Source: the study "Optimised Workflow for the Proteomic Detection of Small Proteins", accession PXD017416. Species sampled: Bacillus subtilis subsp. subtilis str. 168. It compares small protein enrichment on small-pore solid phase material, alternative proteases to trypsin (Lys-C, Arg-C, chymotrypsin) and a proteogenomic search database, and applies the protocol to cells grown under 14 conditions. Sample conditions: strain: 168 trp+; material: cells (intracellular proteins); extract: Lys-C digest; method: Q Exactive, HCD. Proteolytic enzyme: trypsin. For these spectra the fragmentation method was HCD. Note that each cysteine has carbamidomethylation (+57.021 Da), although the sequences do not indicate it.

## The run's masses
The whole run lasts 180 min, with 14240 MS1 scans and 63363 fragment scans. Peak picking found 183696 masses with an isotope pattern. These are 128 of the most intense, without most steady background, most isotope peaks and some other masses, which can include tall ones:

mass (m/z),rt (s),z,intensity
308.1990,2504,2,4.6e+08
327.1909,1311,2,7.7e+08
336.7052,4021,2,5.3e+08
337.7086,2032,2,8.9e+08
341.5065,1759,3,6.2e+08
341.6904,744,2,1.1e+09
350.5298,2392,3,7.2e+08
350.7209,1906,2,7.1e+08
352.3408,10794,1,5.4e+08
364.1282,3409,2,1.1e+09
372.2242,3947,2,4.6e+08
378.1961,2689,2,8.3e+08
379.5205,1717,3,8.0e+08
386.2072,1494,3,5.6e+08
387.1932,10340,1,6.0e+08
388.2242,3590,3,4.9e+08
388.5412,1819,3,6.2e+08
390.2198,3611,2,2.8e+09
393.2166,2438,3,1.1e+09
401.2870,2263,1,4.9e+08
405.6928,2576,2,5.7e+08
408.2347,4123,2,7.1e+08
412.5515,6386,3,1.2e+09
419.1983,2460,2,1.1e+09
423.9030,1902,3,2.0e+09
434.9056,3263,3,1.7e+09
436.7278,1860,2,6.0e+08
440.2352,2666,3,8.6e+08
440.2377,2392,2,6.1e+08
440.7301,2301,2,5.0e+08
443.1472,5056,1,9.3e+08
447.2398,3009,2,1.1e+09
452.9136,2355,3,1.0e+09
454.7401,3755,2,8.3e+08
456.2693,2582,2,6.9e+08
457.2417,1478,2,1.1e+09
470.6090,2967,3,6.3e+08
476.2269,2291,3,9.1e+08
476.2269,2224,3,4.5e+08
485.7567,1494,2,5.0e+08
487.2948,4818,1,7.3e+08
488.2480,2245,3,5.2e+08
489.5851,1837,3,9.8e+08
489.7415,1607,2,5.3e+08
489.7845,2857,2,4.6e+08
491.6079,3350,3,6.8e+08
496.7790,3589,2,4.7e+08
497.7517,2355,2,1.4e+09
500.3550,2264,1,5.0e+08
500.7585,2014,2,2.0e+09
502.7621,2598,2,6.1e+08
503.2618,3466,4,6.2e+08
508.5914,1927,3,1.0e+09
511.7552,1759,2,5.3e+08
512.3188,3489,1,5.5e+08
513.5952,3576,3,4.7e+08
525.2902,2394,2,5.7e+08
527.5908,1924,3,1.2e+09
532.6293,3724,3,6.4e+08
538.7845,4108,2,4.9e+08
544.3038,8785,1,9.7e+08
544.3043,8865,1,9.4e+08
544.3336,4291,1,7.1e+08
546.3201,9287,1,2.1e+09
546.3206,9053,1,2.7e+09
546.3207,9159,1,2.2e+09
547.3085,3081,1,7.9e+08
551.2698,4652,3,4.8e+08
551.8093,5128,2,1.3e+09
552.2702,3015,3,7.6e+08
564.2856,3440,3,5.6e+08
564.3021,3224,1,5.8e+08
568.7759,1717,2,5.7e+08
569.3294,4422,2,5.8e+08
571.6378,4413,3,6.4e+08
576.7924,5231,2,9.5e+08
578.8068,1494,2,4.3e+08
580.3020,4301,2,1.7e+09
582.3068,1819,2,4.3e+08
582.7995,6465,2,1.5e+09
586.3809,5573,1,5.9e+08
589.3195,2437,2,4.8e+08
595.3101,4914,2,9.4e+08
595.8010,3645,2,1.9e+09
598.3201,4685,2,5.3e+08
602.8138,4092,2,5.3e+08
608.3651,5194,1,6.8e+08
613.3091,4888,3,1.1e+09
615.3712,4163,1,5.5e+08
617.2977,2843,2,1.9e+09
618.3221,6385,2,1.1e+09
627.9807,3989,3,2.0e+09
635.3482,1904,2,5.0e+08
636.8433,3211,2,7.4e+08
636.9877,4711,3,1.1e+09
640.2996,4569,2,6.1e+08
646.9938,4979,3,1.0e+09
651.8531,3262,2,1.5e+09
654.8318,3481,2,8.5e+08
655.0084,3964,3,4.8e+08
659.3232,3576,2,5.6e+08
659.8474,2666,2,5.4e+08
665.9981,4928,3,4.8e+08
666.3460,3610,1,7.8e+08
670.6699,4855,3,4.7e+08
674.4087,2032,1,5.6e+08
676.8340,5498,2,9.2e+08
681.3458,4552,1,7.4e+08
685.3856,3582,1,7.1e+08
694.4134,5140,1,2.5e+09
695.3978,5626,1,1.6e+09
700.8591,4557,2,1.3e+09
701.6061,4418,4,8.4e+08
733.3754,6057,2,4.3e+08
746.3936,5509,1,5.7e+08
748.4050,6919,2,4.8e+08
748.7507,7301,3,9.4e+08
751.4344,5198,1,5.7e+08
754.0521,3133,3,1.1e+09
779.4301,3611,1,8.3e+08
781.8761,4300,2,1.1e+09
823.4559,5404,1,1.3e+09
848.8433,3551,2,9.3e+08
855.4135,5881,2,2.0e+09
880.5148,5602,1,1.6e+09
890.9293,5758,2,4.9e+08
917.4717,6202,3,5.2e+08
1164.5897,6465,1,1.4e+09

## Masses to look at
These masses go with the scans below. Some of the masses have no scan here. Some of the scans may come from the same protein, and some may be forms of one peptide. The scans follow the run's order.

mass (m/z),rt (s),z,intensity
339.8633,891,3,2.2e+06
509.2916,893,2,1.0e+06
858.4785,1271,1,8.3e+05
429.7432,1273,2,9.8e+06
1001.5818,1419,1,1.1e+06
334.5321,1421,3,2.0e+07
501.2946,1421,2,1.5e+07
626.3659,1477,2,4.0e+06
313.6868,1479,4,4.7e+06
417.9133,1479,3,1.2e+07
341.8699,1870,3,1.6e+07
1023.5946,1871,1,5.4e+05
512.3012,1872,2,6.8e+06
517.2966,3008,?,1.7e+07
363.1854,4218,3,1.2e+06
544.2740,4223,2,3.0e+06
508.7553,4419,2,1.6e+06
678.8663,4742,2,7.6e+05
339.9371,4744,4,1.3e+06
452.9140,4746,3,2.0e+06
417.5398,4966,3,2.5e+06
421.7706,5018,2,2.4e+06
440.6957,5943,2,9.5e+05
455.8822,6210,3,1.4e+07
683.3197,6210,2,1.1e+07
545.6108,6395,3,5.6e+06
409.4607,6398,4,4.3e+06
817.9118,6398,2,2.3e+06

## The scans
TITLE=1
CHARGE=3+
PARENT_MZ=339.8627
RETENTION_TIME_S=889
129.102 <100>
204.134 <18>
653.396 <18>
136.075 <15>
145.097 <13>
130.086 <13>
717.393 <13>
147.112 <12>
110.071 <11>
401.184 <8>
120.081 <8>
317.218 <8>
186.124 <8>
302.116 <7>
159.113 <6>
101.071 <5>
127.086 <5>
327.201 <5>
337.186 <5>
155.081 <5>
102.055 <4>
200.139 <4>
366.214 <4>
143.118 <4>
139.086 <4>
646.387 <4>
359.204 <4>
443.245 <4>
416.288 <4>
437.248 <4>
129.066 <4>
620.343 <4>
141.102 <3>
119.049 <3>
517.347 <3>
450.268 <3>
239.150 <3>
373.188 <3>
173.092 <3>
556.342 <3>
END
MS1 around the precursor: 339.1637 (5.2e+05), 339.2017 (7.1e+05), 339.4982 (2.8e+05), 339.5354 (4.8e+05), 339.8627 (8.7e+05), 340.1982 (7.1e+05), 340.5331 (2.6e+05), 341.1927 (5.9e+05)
Assigned peaks: 129.102 (y1-H2O) | 204.134 (y2) | 653.396 (y7-CH4SO) | 145.097 (a2) | 130.086 (y1-NH3) | 717.393 (y7) | 147.112 (y1) | 401.184 (int. PGM[+15.9949]V) | 317.218 (y3) | 186.124 (y2-H2O) | 302.116 (int. PGM[+15.9949]) | 159.113 (y3++) | 327.201 (y7-CH4SO++) | 155.081 (b2-H2O) | 359.204 (y7++) | 416.288 (y4) | 437.248 (b5-H2O) | 620.343 (y6) | 173.092 (b2) | 556.342 (y6-CH4SO)
Peptide: TAKPGM[+15.9949]VIGK (firm)

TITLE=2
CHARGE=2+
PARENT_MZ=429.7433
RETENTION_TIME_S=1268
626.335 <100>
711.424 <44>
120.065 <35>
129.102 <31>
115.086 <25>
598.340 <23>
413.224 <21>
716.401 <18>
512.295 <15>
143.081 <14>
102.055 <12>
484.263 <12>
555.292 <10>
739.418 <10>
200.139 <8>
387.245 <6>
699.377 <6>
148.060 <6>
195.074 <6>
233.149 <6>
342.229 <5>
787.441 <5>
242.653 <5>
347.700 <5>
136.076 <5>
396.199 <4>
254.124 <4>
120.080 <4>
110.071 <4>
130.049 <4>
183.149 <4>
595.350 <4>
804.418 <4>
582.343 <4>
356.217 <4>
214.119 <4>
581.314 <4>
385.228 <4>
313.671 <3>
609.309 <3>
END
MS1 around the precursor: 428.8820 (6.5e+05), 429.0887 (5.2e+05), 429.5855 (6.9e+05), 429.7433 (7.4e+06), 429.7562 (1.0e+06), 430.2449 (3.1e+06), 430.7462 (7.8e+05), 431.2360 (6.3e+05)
Assigned peaks: 626.335 (b6) | 711.424 (a7) | 120.065 (y1) | 115.086 (a2) | 598.340 (a6) | 413.224 (b4) | 716.401 (y6) | 512.295 (b5) | 143.081 (b2) | 102.055 (y1-H2O) | 484.263 (int. NRVN) | 739.418 (b7) | 699.377 (y6-NH3) | 233.149 (y2) | 787.441 (y7) | 396.199 (b4-NH3) | 214.119 (int. VN) | 385.228 (a4) | 313.671 (b6++) | 609.309 (b6-NH3)
Peptide: AANRVNIT (firm)

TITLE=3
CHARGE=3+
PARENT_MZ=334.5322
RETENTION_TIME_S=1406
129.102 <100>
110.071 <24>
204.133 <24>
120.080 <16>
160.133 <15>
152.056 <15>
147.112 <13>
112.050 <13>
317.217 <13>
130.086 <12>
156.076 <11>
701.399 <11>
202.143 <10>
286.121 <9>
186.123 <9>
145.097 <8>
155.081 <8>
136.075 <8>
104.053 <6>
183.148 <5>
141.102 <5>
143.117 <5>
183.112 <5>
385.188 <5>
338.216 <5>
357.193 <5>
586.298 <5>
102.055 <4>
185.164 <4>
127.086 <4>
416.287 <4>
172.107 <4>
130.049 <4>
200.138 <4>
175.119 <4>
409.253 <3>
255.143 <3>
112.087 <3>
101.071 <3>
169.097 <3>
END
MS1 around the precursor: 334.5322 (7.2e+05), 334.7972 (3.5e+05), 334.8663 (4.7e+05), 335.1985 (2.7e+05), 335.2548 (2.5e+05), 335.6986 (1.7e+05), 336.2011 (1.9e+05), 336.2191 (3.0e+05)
Relative to scan 1, this peptide measures about 15.99 Da lighter. The peaks in common include that scan's y1, y2, y3 and y4. Shifted by that mass: scan 1's y7 to 701.399.
Assigned peaks: 129.102 (y1-H2O) | 204.133 (y2) | 147.112 (y1) | 317.217 (y3) | 130.086 (y1-NH3) | 701.399 (y7) | 286.121 (int. PGM) | 186.123 (y2-H2O) | 145.097 (a2) | 155.081 (b2-H2O) | 104.053 (immonium M) | 385.188 (int. PGMV) | 586.298 (b6) | 416.287 (y4)
Peptide: TAKPGMVIGK (firm)

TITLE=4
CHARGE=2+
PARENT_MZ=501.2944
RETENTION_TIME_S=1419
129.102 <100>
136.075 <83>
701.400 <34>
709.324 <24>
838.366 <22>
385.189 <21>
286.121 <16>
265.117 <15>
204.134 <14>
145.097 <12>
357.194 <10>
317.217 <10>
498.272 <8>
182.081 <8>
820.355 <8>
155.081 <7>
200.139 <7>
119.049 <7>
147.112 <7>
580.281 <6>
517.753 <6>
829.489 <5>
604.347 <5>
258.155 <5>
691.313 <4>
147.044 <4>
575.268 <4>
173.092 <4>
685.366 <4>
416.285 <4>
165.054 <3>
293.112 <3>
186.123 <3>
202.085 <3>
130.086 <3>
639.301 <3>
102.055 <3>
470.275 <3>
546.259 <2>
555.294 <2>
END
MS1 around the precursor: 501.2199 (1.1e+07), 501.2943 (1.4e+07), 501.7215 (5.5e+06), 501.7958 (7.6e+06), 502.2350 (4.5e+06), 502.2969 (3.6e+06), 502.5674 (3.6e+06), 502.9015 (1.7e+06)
The same neutral mass as scan 3, in a different charge state and at about the same time. Recurring here: scan 3's y1, y2, y3, y4 and y7.
Assigned peaks: 129.102 (y1-H2O) | 701.400 (y7) | 385.189 (int. PGMV) | 286.121 (int. PGM) | 204.134 (y2) | 145.097 (a2) | 317.217 (y3) | 498.272 (int. PGMVI) | 155.081 (b2-H2O) | 147.112 (y1) | 829.489 (y8) | 604.347 (y6) | 173.092 (b2) | 685.366 (b7) | 416.285 (y4) | 186.123 (y2-H2O) | 130.086 (y1-NH3) | 555.294 (int. PGMVIG)
Peptide: TAKPGMVIGK (firm)

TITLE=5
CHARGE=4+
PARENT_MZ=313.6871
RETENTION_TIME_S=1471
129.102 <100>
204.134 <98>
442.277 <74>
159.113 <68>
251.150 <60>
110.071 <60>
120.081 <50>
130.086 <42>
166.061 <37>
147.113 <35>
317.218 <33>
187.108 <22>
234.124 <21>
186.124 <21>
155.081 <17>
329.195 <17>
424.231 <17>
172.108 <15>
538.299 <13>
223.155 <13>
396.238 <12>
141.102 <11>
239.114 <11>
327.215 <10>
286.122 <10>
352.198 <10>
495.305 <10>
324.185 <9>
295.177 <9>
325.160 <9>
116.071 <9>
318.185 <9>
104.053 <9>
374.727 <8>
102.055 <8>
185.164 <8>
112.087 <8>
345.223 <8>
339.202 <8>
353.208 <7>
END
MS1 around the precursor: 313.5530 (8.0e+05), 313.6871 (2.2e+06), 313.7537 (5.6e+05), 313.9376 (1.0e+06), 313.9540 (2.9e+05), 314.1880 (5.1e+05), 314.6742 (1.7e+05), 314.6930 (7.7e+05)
Compared with scan 3, this peptide measures about 250.14 Da heavier. Recurring here: that scan's y1, y2 and y3.
Assigned peaks: 129.102 (y1-H2O) | 204.134 (y2) | 159.113 (y3++) | 251.150 (b2) | 110.071 (immonium H) | 130.086 (y1-NH3) | 147.113 (y1) | 317.218 (y3) | 187.108 (y2-NH3) | 186.124 (y2-H2O) | 155.081 (int. PG) | 223.155 (a2) | 239.114 (int. HT) | 286.122 (int. PGM) | 352.198 (b3) | 104.053 (immonium M) | 353.208 (b7++)
Peptide: IHTAKPGMVIGK (firm)

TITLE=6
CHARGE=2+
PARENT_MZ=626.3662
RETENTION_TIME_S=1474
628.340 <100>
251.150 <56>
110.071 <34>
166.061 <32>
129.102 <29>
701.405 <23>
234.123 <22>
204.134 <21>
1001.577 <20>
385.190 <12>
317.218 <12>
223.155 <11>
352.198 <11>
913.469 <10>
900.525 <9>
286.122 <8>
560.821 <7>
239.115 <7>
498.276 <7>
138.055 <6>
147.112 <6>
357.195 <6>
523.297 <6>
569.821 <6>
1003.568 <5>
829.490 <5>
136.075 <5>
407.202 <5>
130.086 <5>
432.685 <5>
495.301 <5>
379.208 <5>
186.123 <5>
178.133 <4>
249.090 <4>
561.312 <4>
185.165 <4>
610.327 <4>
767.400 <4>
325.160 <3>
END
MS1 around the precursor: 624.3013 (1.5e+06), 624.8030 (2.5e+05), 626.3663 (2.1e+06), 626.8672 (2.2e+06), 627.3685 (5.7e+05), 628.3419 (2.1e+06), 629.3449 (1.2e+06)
The same neutral mass as scan 5, at another charge and at about the same time. Shared peaks include scan 5's b2, b3, y1, y2 and y3.
Assigned peaks: 251.150 (b2) | 110.071 (immonium H) | 129.102 (y1-H2O) | 701.405 (y7) | 204.134 (y2) | 1001.577 (y10) | 385.190 (int. PGMV) | 317.218 (y3) | 223.155 (a2) | 352.198 (b3) | 900.525 (y9) | 286.122 (int. PGM) | 560.821 (y11-H2O++) | 239.115 (int. HT) | 498.276 (int. PGMVI) | 147.112 (y1) | 569.821 (y11++) | 829.490 (y8) | 130.086 (y1-NH3) | 186.123 (y2-H2O) | 561.312 (y11-NH3++)
Peptide: IHTAKPGMVIGK (firm)

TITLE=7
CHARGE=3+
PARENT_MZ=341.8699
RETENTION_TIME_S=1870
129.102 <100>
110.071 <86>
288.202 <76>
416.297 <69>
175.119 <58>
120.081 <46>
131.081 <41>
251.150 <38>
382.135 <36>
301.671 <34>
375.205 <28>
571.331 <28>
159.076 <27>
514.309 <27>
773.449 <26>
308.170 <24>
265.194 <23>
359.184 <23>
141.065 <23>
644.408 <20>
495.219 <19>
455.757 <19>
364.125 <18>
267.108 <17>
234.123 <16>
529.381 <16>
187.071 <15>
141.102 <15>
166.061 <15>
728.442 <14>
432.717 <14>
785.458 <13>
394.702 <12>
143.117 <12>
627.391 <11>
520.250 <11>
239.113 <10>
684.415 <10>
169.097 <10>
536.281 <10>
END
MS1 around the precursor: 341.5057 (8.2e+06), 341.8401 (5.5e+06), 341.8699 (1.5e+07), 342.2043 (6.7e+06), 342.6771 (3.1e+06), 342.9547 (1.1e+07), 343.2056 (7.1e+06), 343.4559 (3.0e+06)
Assigned peaks: 110.071 (immonium H) | 288.202 (y2) | 416.297 (y3) | 175.119 (y1) | 251.150 (b2) | 382.135 (int. HED) | 773.449 (y6) | 265.194 (y4++) | 644.408 (y5) | 495.219 (b4) | 455.757 (y7++) | 364.125 (int. HED-H2O) | 267.108 (int. HE) | 529.381 (y4) | 239.113 (int. HE-CO)
Peptide: LHEDLKIR (firm)

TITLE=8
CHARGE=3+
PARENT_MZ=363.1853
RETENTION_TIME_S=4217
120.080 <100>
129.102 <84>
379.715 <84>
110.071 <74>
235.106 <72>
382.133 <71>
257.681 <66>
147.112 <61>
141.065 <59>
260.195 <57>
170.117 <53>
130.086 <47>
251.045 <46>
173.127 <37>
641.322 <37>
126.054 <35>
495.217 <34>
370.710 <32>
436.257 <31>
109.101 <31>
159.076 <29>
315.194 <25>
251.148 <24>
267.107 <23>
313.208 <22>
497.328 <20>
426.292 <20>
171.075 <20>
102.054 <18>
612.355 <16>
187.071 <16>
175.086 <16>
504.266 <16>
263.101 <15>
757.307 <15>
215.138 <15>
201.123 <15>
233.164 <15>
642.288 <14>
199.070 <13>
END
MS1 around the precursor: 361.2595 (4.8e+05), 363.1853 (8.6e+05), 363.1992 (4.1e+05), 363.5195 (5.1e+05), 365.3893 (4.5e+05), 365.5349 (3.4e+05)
Assigned peaks: 120.080 (immonium F) | 129.102 (y1-H2O) | 110.071 (immonium H) | 382.133 (int. HED) | 147.112 (y1) | 260.195 (y2) | 130.086 (y1-NH3) | 641.322 (y5) | 495.217 (int. LHED) | 159.076 (a2) | 102.054 (immonium E) | 187.071 (b2) | 504.266 (y4)
Peptide: ADFLHEDLK (firm)

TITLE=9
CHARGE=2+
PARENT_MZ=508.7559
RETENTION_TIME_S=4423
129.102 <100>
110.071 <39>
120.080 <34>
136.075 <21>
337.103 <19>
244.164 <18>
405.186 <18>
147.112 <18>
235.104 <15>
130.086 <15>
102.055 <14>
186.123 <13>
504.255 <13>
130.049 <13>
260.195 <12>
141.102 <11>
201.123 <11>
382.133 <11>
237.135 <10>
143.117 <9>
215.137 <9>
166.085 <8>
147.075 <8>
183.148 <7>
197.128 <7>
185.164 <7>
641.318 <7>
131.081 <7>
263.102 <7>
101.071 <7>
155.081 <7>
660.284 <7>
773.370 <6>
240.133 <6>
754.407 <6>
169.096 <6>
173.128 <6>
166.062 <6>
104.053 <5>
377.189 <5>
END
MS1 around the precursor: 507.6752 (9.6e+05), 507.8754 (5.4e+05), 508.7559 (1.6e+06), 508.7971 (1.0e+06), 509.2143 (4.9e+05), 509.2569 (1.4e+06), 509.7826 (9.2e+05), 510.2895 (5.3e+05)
Compared with scan 8, the neutral mass is about 71.04 Da lighter. The peaks in common include that scan's y1, y2 and y5.
Assigned peaks: 129.102 (y1-H2O) | 110.071 (immonium H) | 120.080 (immonium F) | 147.112 (y1) | 235.104 (a2) | 130.086 (y1-NH3) | 102.055 (immonium E) | 260.195 (y2) | 382.133 (int. HED) | 641.318 (y5) | 263.102 (b2) | 754.407 (y6)
Peptide: DFLHEDLK (fair)

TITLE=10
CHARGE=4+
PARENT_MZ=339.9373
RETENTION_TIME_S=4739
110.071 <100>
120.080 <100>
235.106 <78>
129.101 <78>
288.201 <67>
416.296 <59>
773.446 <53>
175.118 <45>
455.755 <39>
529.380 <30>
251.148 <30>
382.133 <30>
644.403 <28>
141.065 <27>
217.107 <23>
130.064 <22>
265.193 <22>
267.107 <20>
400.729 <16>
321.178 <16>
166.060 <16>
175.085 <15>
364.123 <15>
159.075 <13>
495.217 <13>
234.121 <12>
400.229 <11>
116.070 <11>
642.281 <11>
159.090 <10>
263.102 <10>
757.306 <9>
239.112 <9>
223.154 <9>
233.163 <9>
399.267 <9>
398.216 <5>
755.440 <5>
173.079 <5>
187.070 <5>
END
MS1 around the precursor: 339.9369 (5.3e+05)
Relative to scan 8, the neutral mass is about 269.19 Da heavier. Recurring here: that scan's b2. Shifted by that mass: scan 8's y1 to 416.296 (y3 here), y2 to 529.380 (y4 here), y4 to 773.446 (y6 here).
Assigned peaks: 110.071 (immonium H) | 120.080 (immonium F) | 235.106 (int. DF-CO) | 288.201 (y2) | 416.296 (y3) | 773.446 (y6) | 175.118 (y1) | 455.755 (y7++) | 529.380 (y4) | 251.148 (int. LH) | 382.133 (int. HED) | 644.403 (y5) | 265.193 (y4++) | 267.107 (int. HE) | 364.123 (int. HED-H2O) | 159.075 (a2) | 495.217 (int. LHED) | 263.102 (int. DF) | 239.112 (int. HE-CO) | 223.154 (int. LH-CO) | 399.267 (y3-NH3) | 398.216 (int. FLH) | 755.440 (y6-H2O) | 187.070 (b2)
Peptide: ADFLHEDLKIR (firm)

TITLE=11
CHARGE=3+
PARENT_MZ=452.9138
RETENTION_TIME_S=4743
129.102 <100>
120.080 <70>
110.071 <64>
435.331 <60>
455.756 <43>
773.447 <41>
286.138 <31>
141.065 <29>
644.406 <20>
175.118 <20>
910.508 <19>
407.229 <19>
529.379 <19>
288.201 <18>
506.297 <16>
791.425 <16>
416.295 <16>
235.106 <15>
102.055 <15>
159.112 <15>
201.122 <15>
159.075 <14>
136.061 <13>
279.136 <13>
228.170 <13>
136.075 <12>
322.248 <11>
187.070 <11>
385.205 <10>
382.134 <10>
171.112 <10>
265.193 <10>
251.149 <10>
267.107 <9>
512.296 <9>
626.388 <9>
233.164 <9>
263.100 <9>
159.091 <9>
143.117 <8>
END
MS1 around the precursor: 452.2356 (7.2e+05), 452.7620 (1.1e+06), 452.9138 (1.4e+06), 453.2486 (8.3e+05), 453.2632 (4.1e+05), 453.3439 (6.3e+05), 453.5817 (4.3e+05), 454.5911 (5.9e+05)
Same neutral mass as scan 10, at another charge and at about the same time. The peaks in common include that scan's y1, y2, y3, y4, y4++, y5, y6 and y7++.
Assigned peaks: 120.080 (immonium F) | 110.071 (immonium H) | 455.756 (y7++) | 773.447 (y6) | 644.406 (y5) | 175.118 (y1) | 910.508 (y7) | 529.379 (y4) | 288.201 (y2) | 416.295 (y3) | 235.106 (int. DF-CO) | 102.055 (immonium E) | 159.075 (a2) | 187.070 (b2) | 382.134 (int. HED) | 265.193 (y4++) | 251.149 (int. LH) | 267.107 (int. HE) | 512.296 (y8++) | 263.100 (int. DF)
Peptide: ADFLHEDLKIR (firm)

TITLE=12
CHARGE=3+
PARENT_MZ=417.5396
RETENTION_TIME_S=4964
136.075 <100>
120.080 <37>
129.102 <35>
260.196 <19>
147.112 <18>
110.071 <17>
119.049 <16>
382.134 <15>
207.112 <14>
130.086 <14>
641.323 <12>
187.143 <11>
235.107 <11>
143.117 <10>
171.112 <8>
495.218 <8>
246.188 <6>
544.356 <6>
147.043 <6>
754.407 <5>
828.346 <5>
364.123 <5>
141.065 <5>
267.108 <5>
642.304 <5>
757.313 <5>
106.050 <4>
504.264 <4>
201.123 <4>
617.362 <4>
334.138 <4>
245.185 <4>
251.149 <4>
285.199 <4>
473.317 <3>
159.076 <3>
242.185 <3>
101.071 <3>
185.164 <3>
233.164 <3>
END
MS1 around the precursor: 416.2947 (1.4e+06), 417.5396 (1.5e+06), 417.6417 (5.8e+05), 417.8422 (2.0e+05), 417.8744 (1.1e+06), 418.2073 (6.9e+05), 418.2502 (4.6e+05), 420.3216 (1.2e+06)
Relative to scan 8, the neutral mass is about 163.06 Da heavier. The peaks in common include that scan's y1, y2, y4 and y5.
Assigned peaks: 136.075 (immonium Y) | 120.080 (immonium F) | 129.102 (y1-H2O) | 260.196 (y2) | 147.112 (y1) | 110.071 (immonium H) | 382.134 (int. HED) | 207.112 (a2) | 130.086 (y1-NH3) | 641.323 (y5) | 235.107 (b2) | 495.218 (int. LHED) | 754.407 (y6) | 364.123 (int. HED-H2O) | 267.108 (int. HE) | 504.264 (y4) | 334.138 (int. ADF) | 251.149 (int. LH) | 242.185 (y2-H2O)
Peptide: YADFLHEDLK (firm)

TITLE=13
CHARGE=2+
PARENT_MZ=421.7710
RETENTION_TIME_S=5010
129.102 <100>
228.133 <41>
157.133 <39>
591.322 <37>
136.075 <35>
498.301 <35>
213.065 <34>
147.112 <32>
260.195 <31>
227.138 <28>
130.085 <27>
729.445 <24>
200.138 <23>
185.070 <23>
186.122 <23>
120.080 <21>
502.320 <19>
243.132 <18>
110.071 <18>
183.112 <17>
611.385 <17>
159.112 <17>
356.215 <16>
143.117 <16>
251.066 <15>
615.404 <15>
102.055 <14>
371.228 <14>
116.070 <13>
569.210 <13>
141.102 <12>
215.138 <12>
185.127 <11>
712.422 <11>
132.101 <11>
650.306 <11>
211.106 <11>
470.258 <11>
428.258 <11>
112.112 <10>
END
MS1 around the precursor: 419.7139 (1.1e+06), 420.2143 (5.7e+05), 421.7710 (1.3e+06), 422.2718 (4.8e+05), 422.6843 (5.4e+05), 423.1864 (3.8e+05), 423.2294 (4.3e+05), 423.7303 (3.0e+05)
Assigned peaks: 129.102 (y1-H2O) | 228.133 (b2) | 147.112 (y1) | 260.195 (y2) | 130.085 (y1-NH3) | 729.445 (y6) | 200.138 (a2) | 502.320 (y4) | 356.215 (int. ILE) | 615.404 (y5) | 102.055 (immonium E) | 371.228 (y3-H2O) | 712.422 (y6-NH3) | 211.106 (b2-NH3) | 470.258 (int. NILE)
Peptide: INILEIK (firm)

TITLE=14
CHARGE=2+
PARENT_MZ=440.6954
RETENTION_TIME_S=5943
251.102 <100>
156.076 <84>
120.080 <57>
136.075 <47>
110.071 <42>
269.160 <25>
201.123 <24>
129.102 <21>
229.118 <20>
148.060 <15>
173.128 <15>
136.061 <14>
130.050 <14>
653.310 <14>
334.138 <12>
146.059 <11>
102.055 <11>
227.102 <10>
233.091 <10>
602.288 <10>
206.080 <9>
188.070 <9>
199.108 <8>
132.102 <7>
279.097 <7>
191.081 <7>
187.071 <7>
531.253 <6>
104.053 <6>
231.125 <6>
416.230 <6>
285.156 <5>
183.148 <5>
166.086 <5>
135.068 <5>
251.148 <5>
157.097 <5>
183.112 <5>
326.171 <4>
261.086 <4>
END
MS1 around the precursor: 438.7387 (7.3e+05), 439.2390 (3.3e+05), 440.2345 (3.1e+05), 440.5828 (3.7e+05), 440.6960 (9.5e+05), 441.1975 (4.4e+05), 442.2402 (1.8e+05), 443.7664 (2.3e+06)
Assigned peaks: 251.102 (a2) | 156.076 (y1) | 120.080 (immonium F) | 136.075 (immonium Y) | 110.071 (immonium H) | 269.160 (y2) | 334.138 (int. ADF) | 602.288 (y5) | 279.097 (b2) | 187.071 (int. AD) | 531.253 (y4) | 416.230 (y3) | 251.148 (y2-H2O) | 261.086 (b2-H2O)
Peptide: DYADFLH (firm)

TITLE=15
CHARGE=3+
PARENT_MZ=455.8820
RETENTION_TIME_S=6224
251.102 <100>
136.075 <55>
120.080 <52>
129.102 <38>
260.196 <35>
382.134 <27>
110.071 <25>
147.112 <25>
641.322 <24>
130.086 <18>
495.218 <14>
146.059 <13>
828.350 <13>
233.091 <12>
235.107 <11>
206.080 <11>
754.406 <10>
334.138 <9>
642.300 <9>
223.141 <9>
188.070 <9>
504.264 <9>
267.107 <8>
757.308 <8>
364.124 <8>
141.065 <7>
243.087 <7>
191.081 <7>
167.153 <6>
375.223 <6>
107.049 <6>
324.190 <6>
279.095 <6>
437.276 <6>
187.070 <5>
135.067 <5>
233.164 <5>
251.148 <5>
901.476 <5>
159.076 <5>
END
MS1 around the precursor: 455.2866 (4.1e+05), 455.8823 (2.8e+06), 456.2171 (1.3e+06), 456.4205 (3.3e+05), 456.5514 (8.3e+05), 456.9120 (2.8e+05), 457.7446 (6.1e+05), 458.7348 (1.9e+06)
Compared with scan 12, the neutral mass is about 115.03 Da heavier. The peaks in common include that scan's y1, y2, y4, y5 and y6.
Assigned peaks: 251.102 (a2) | 136.075 (immonium Y) | 120.080 (immonium F) | 129.102 (y1-H2O) | 260.196 (y2) | 382.134 (int. HED) | 110.071 (immonium H) | 147.112 (y1) | 641.322 (y5) | 130.086 (y1-NH3) | 495.218 (int. LHED) | 235.107 (int. YA) | 754.406 (y6) | 334.138 (int. ADF) | 504.264 (y4) | 267.107 (int. HE) | 364.124 (int. HED-H2O) | 375.223 (y3) | 279.095 (b2) | 187.070 (int. AD) | 251.148 (int. LH) | 901.476 (y7) | 159.076 (int. AD-CO)
Peptide: DYADFLHEDLK (firm)

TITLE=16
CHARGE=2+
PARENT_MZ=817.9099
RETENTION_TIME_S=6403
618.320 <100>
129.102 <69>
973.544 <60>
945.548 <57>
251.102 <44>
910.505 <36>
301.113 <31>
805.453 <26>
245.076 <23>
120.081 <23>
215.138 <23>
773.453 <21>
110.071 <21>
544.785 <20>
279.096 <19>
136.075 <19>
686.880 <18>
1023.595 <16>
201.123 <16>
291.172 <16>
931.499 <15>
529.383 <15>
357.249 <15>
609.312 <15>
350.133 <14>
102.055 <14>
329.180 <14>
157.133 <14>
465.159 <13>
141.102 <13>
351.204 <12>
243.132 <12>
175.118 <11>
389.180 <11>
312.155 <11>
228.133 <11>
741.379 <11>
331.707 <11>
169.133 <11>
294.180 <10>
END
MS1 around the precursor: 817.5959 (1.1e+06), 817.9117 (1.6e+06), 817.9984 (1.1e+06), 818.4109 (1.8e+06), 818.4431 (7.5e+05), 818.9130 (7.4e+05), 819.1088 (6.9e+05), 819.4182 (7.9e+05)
Compared with scan 15, this peptide measures about 269.18 Da heavier. Shared peaks include that scan's b2. Shifted by that mass: scan 15's y2 to 529.383 (y4 here), y4 to 773.453 (y6 here), y5 to 910.505 (y7 here), y6 to 1023.595 (y8 here).
Assigned peaks: 251.102 (a2) | 910.505 (y7) | 120.081 (immonium F) | 773.453 (y6) | 110.071 (immonium H) | 279.096 (b2) | 136.075 (immonium Y) | 1023.595 (y8) | 529.383 (y4) | 350.133 (b3) | 102.055 (immonium E) | 465.159 (b4) | 175.118 (y1)
Peptide: DYADFLHEDLKIR (firm)

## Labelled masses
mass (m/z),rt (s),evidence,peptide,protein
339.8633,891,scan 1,TAKPGM[+15.9949]VIGK,rpsC
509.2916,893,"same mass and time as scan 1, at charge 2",TAKPGM[+15.9949]VIGK,rpsC
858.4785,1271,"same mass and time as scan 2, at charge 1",AANRVNIT,rpsC
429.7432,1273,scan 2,AANRVNIT,rpsC
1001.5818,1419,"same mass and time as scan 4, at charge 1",TAKPGMVIGK,rpsC
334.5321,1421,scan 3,TAKPGMVIGK,rpsC
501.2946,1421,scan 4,TAKPGMVIGK,rpsC
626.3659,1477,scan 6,IHTAKPGMVIGK,rpsC
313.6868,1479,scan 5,IHTAKPGMVIGK,rpsC
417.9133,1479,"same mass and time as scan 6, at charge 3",IHTAKPGMVIGK,rpsC
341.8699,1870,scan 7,LHEDLKIR,rpsC
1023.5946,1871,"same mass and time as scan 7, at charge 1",LHEDLKIR,rpsC
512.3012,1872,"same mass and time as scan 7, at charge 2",LHEDLKIR,rpsC
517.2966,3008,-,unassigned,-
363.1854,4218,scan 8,ADFLHEDLK,rpsC
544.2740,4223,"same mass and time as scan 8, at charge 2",ADFLHEDLK,rpsC
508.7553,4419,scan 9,DFLHEDLK (uncertain),"rpsC, if the peptide is right"
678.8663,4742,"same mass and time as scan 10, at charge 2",ADFLHEDLKIR,rpsC
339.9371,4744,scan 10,ADFLHEDLKIR,rpsC
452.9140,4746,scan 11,ADFLHEDLKIR,rpsC
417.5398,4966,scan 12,YADFLHEDLK,rpsC
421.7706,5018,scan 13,INILEIK,rpsC
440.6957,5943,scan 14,DYADFLH,rpsC
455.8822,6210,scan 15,DYADFLHEDLK,rpsC
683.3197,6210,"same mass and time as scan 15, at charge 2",DYADFLHEDLK,rpsC
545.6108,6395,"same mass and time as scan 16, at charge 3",DYADFLHEDLKIR,rpsC
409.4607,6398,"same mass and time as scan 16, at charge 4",DYADFLHEDLKIR,rpsC
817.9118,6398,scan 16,DYADFLHEDLKIR,rpsC

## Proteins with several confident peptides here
- Scans 1, 2, 3, 4, 5, 6, 7, 8, 10, 11, 12, 13, 14, 15 and 16: 11 peptides of Small ribosomal subunit protein uS3 (rpsC, P21465). These scans cover residues 27-39, 59-78 and 100-106 of its 218 residues. Scan 9 may belong here too.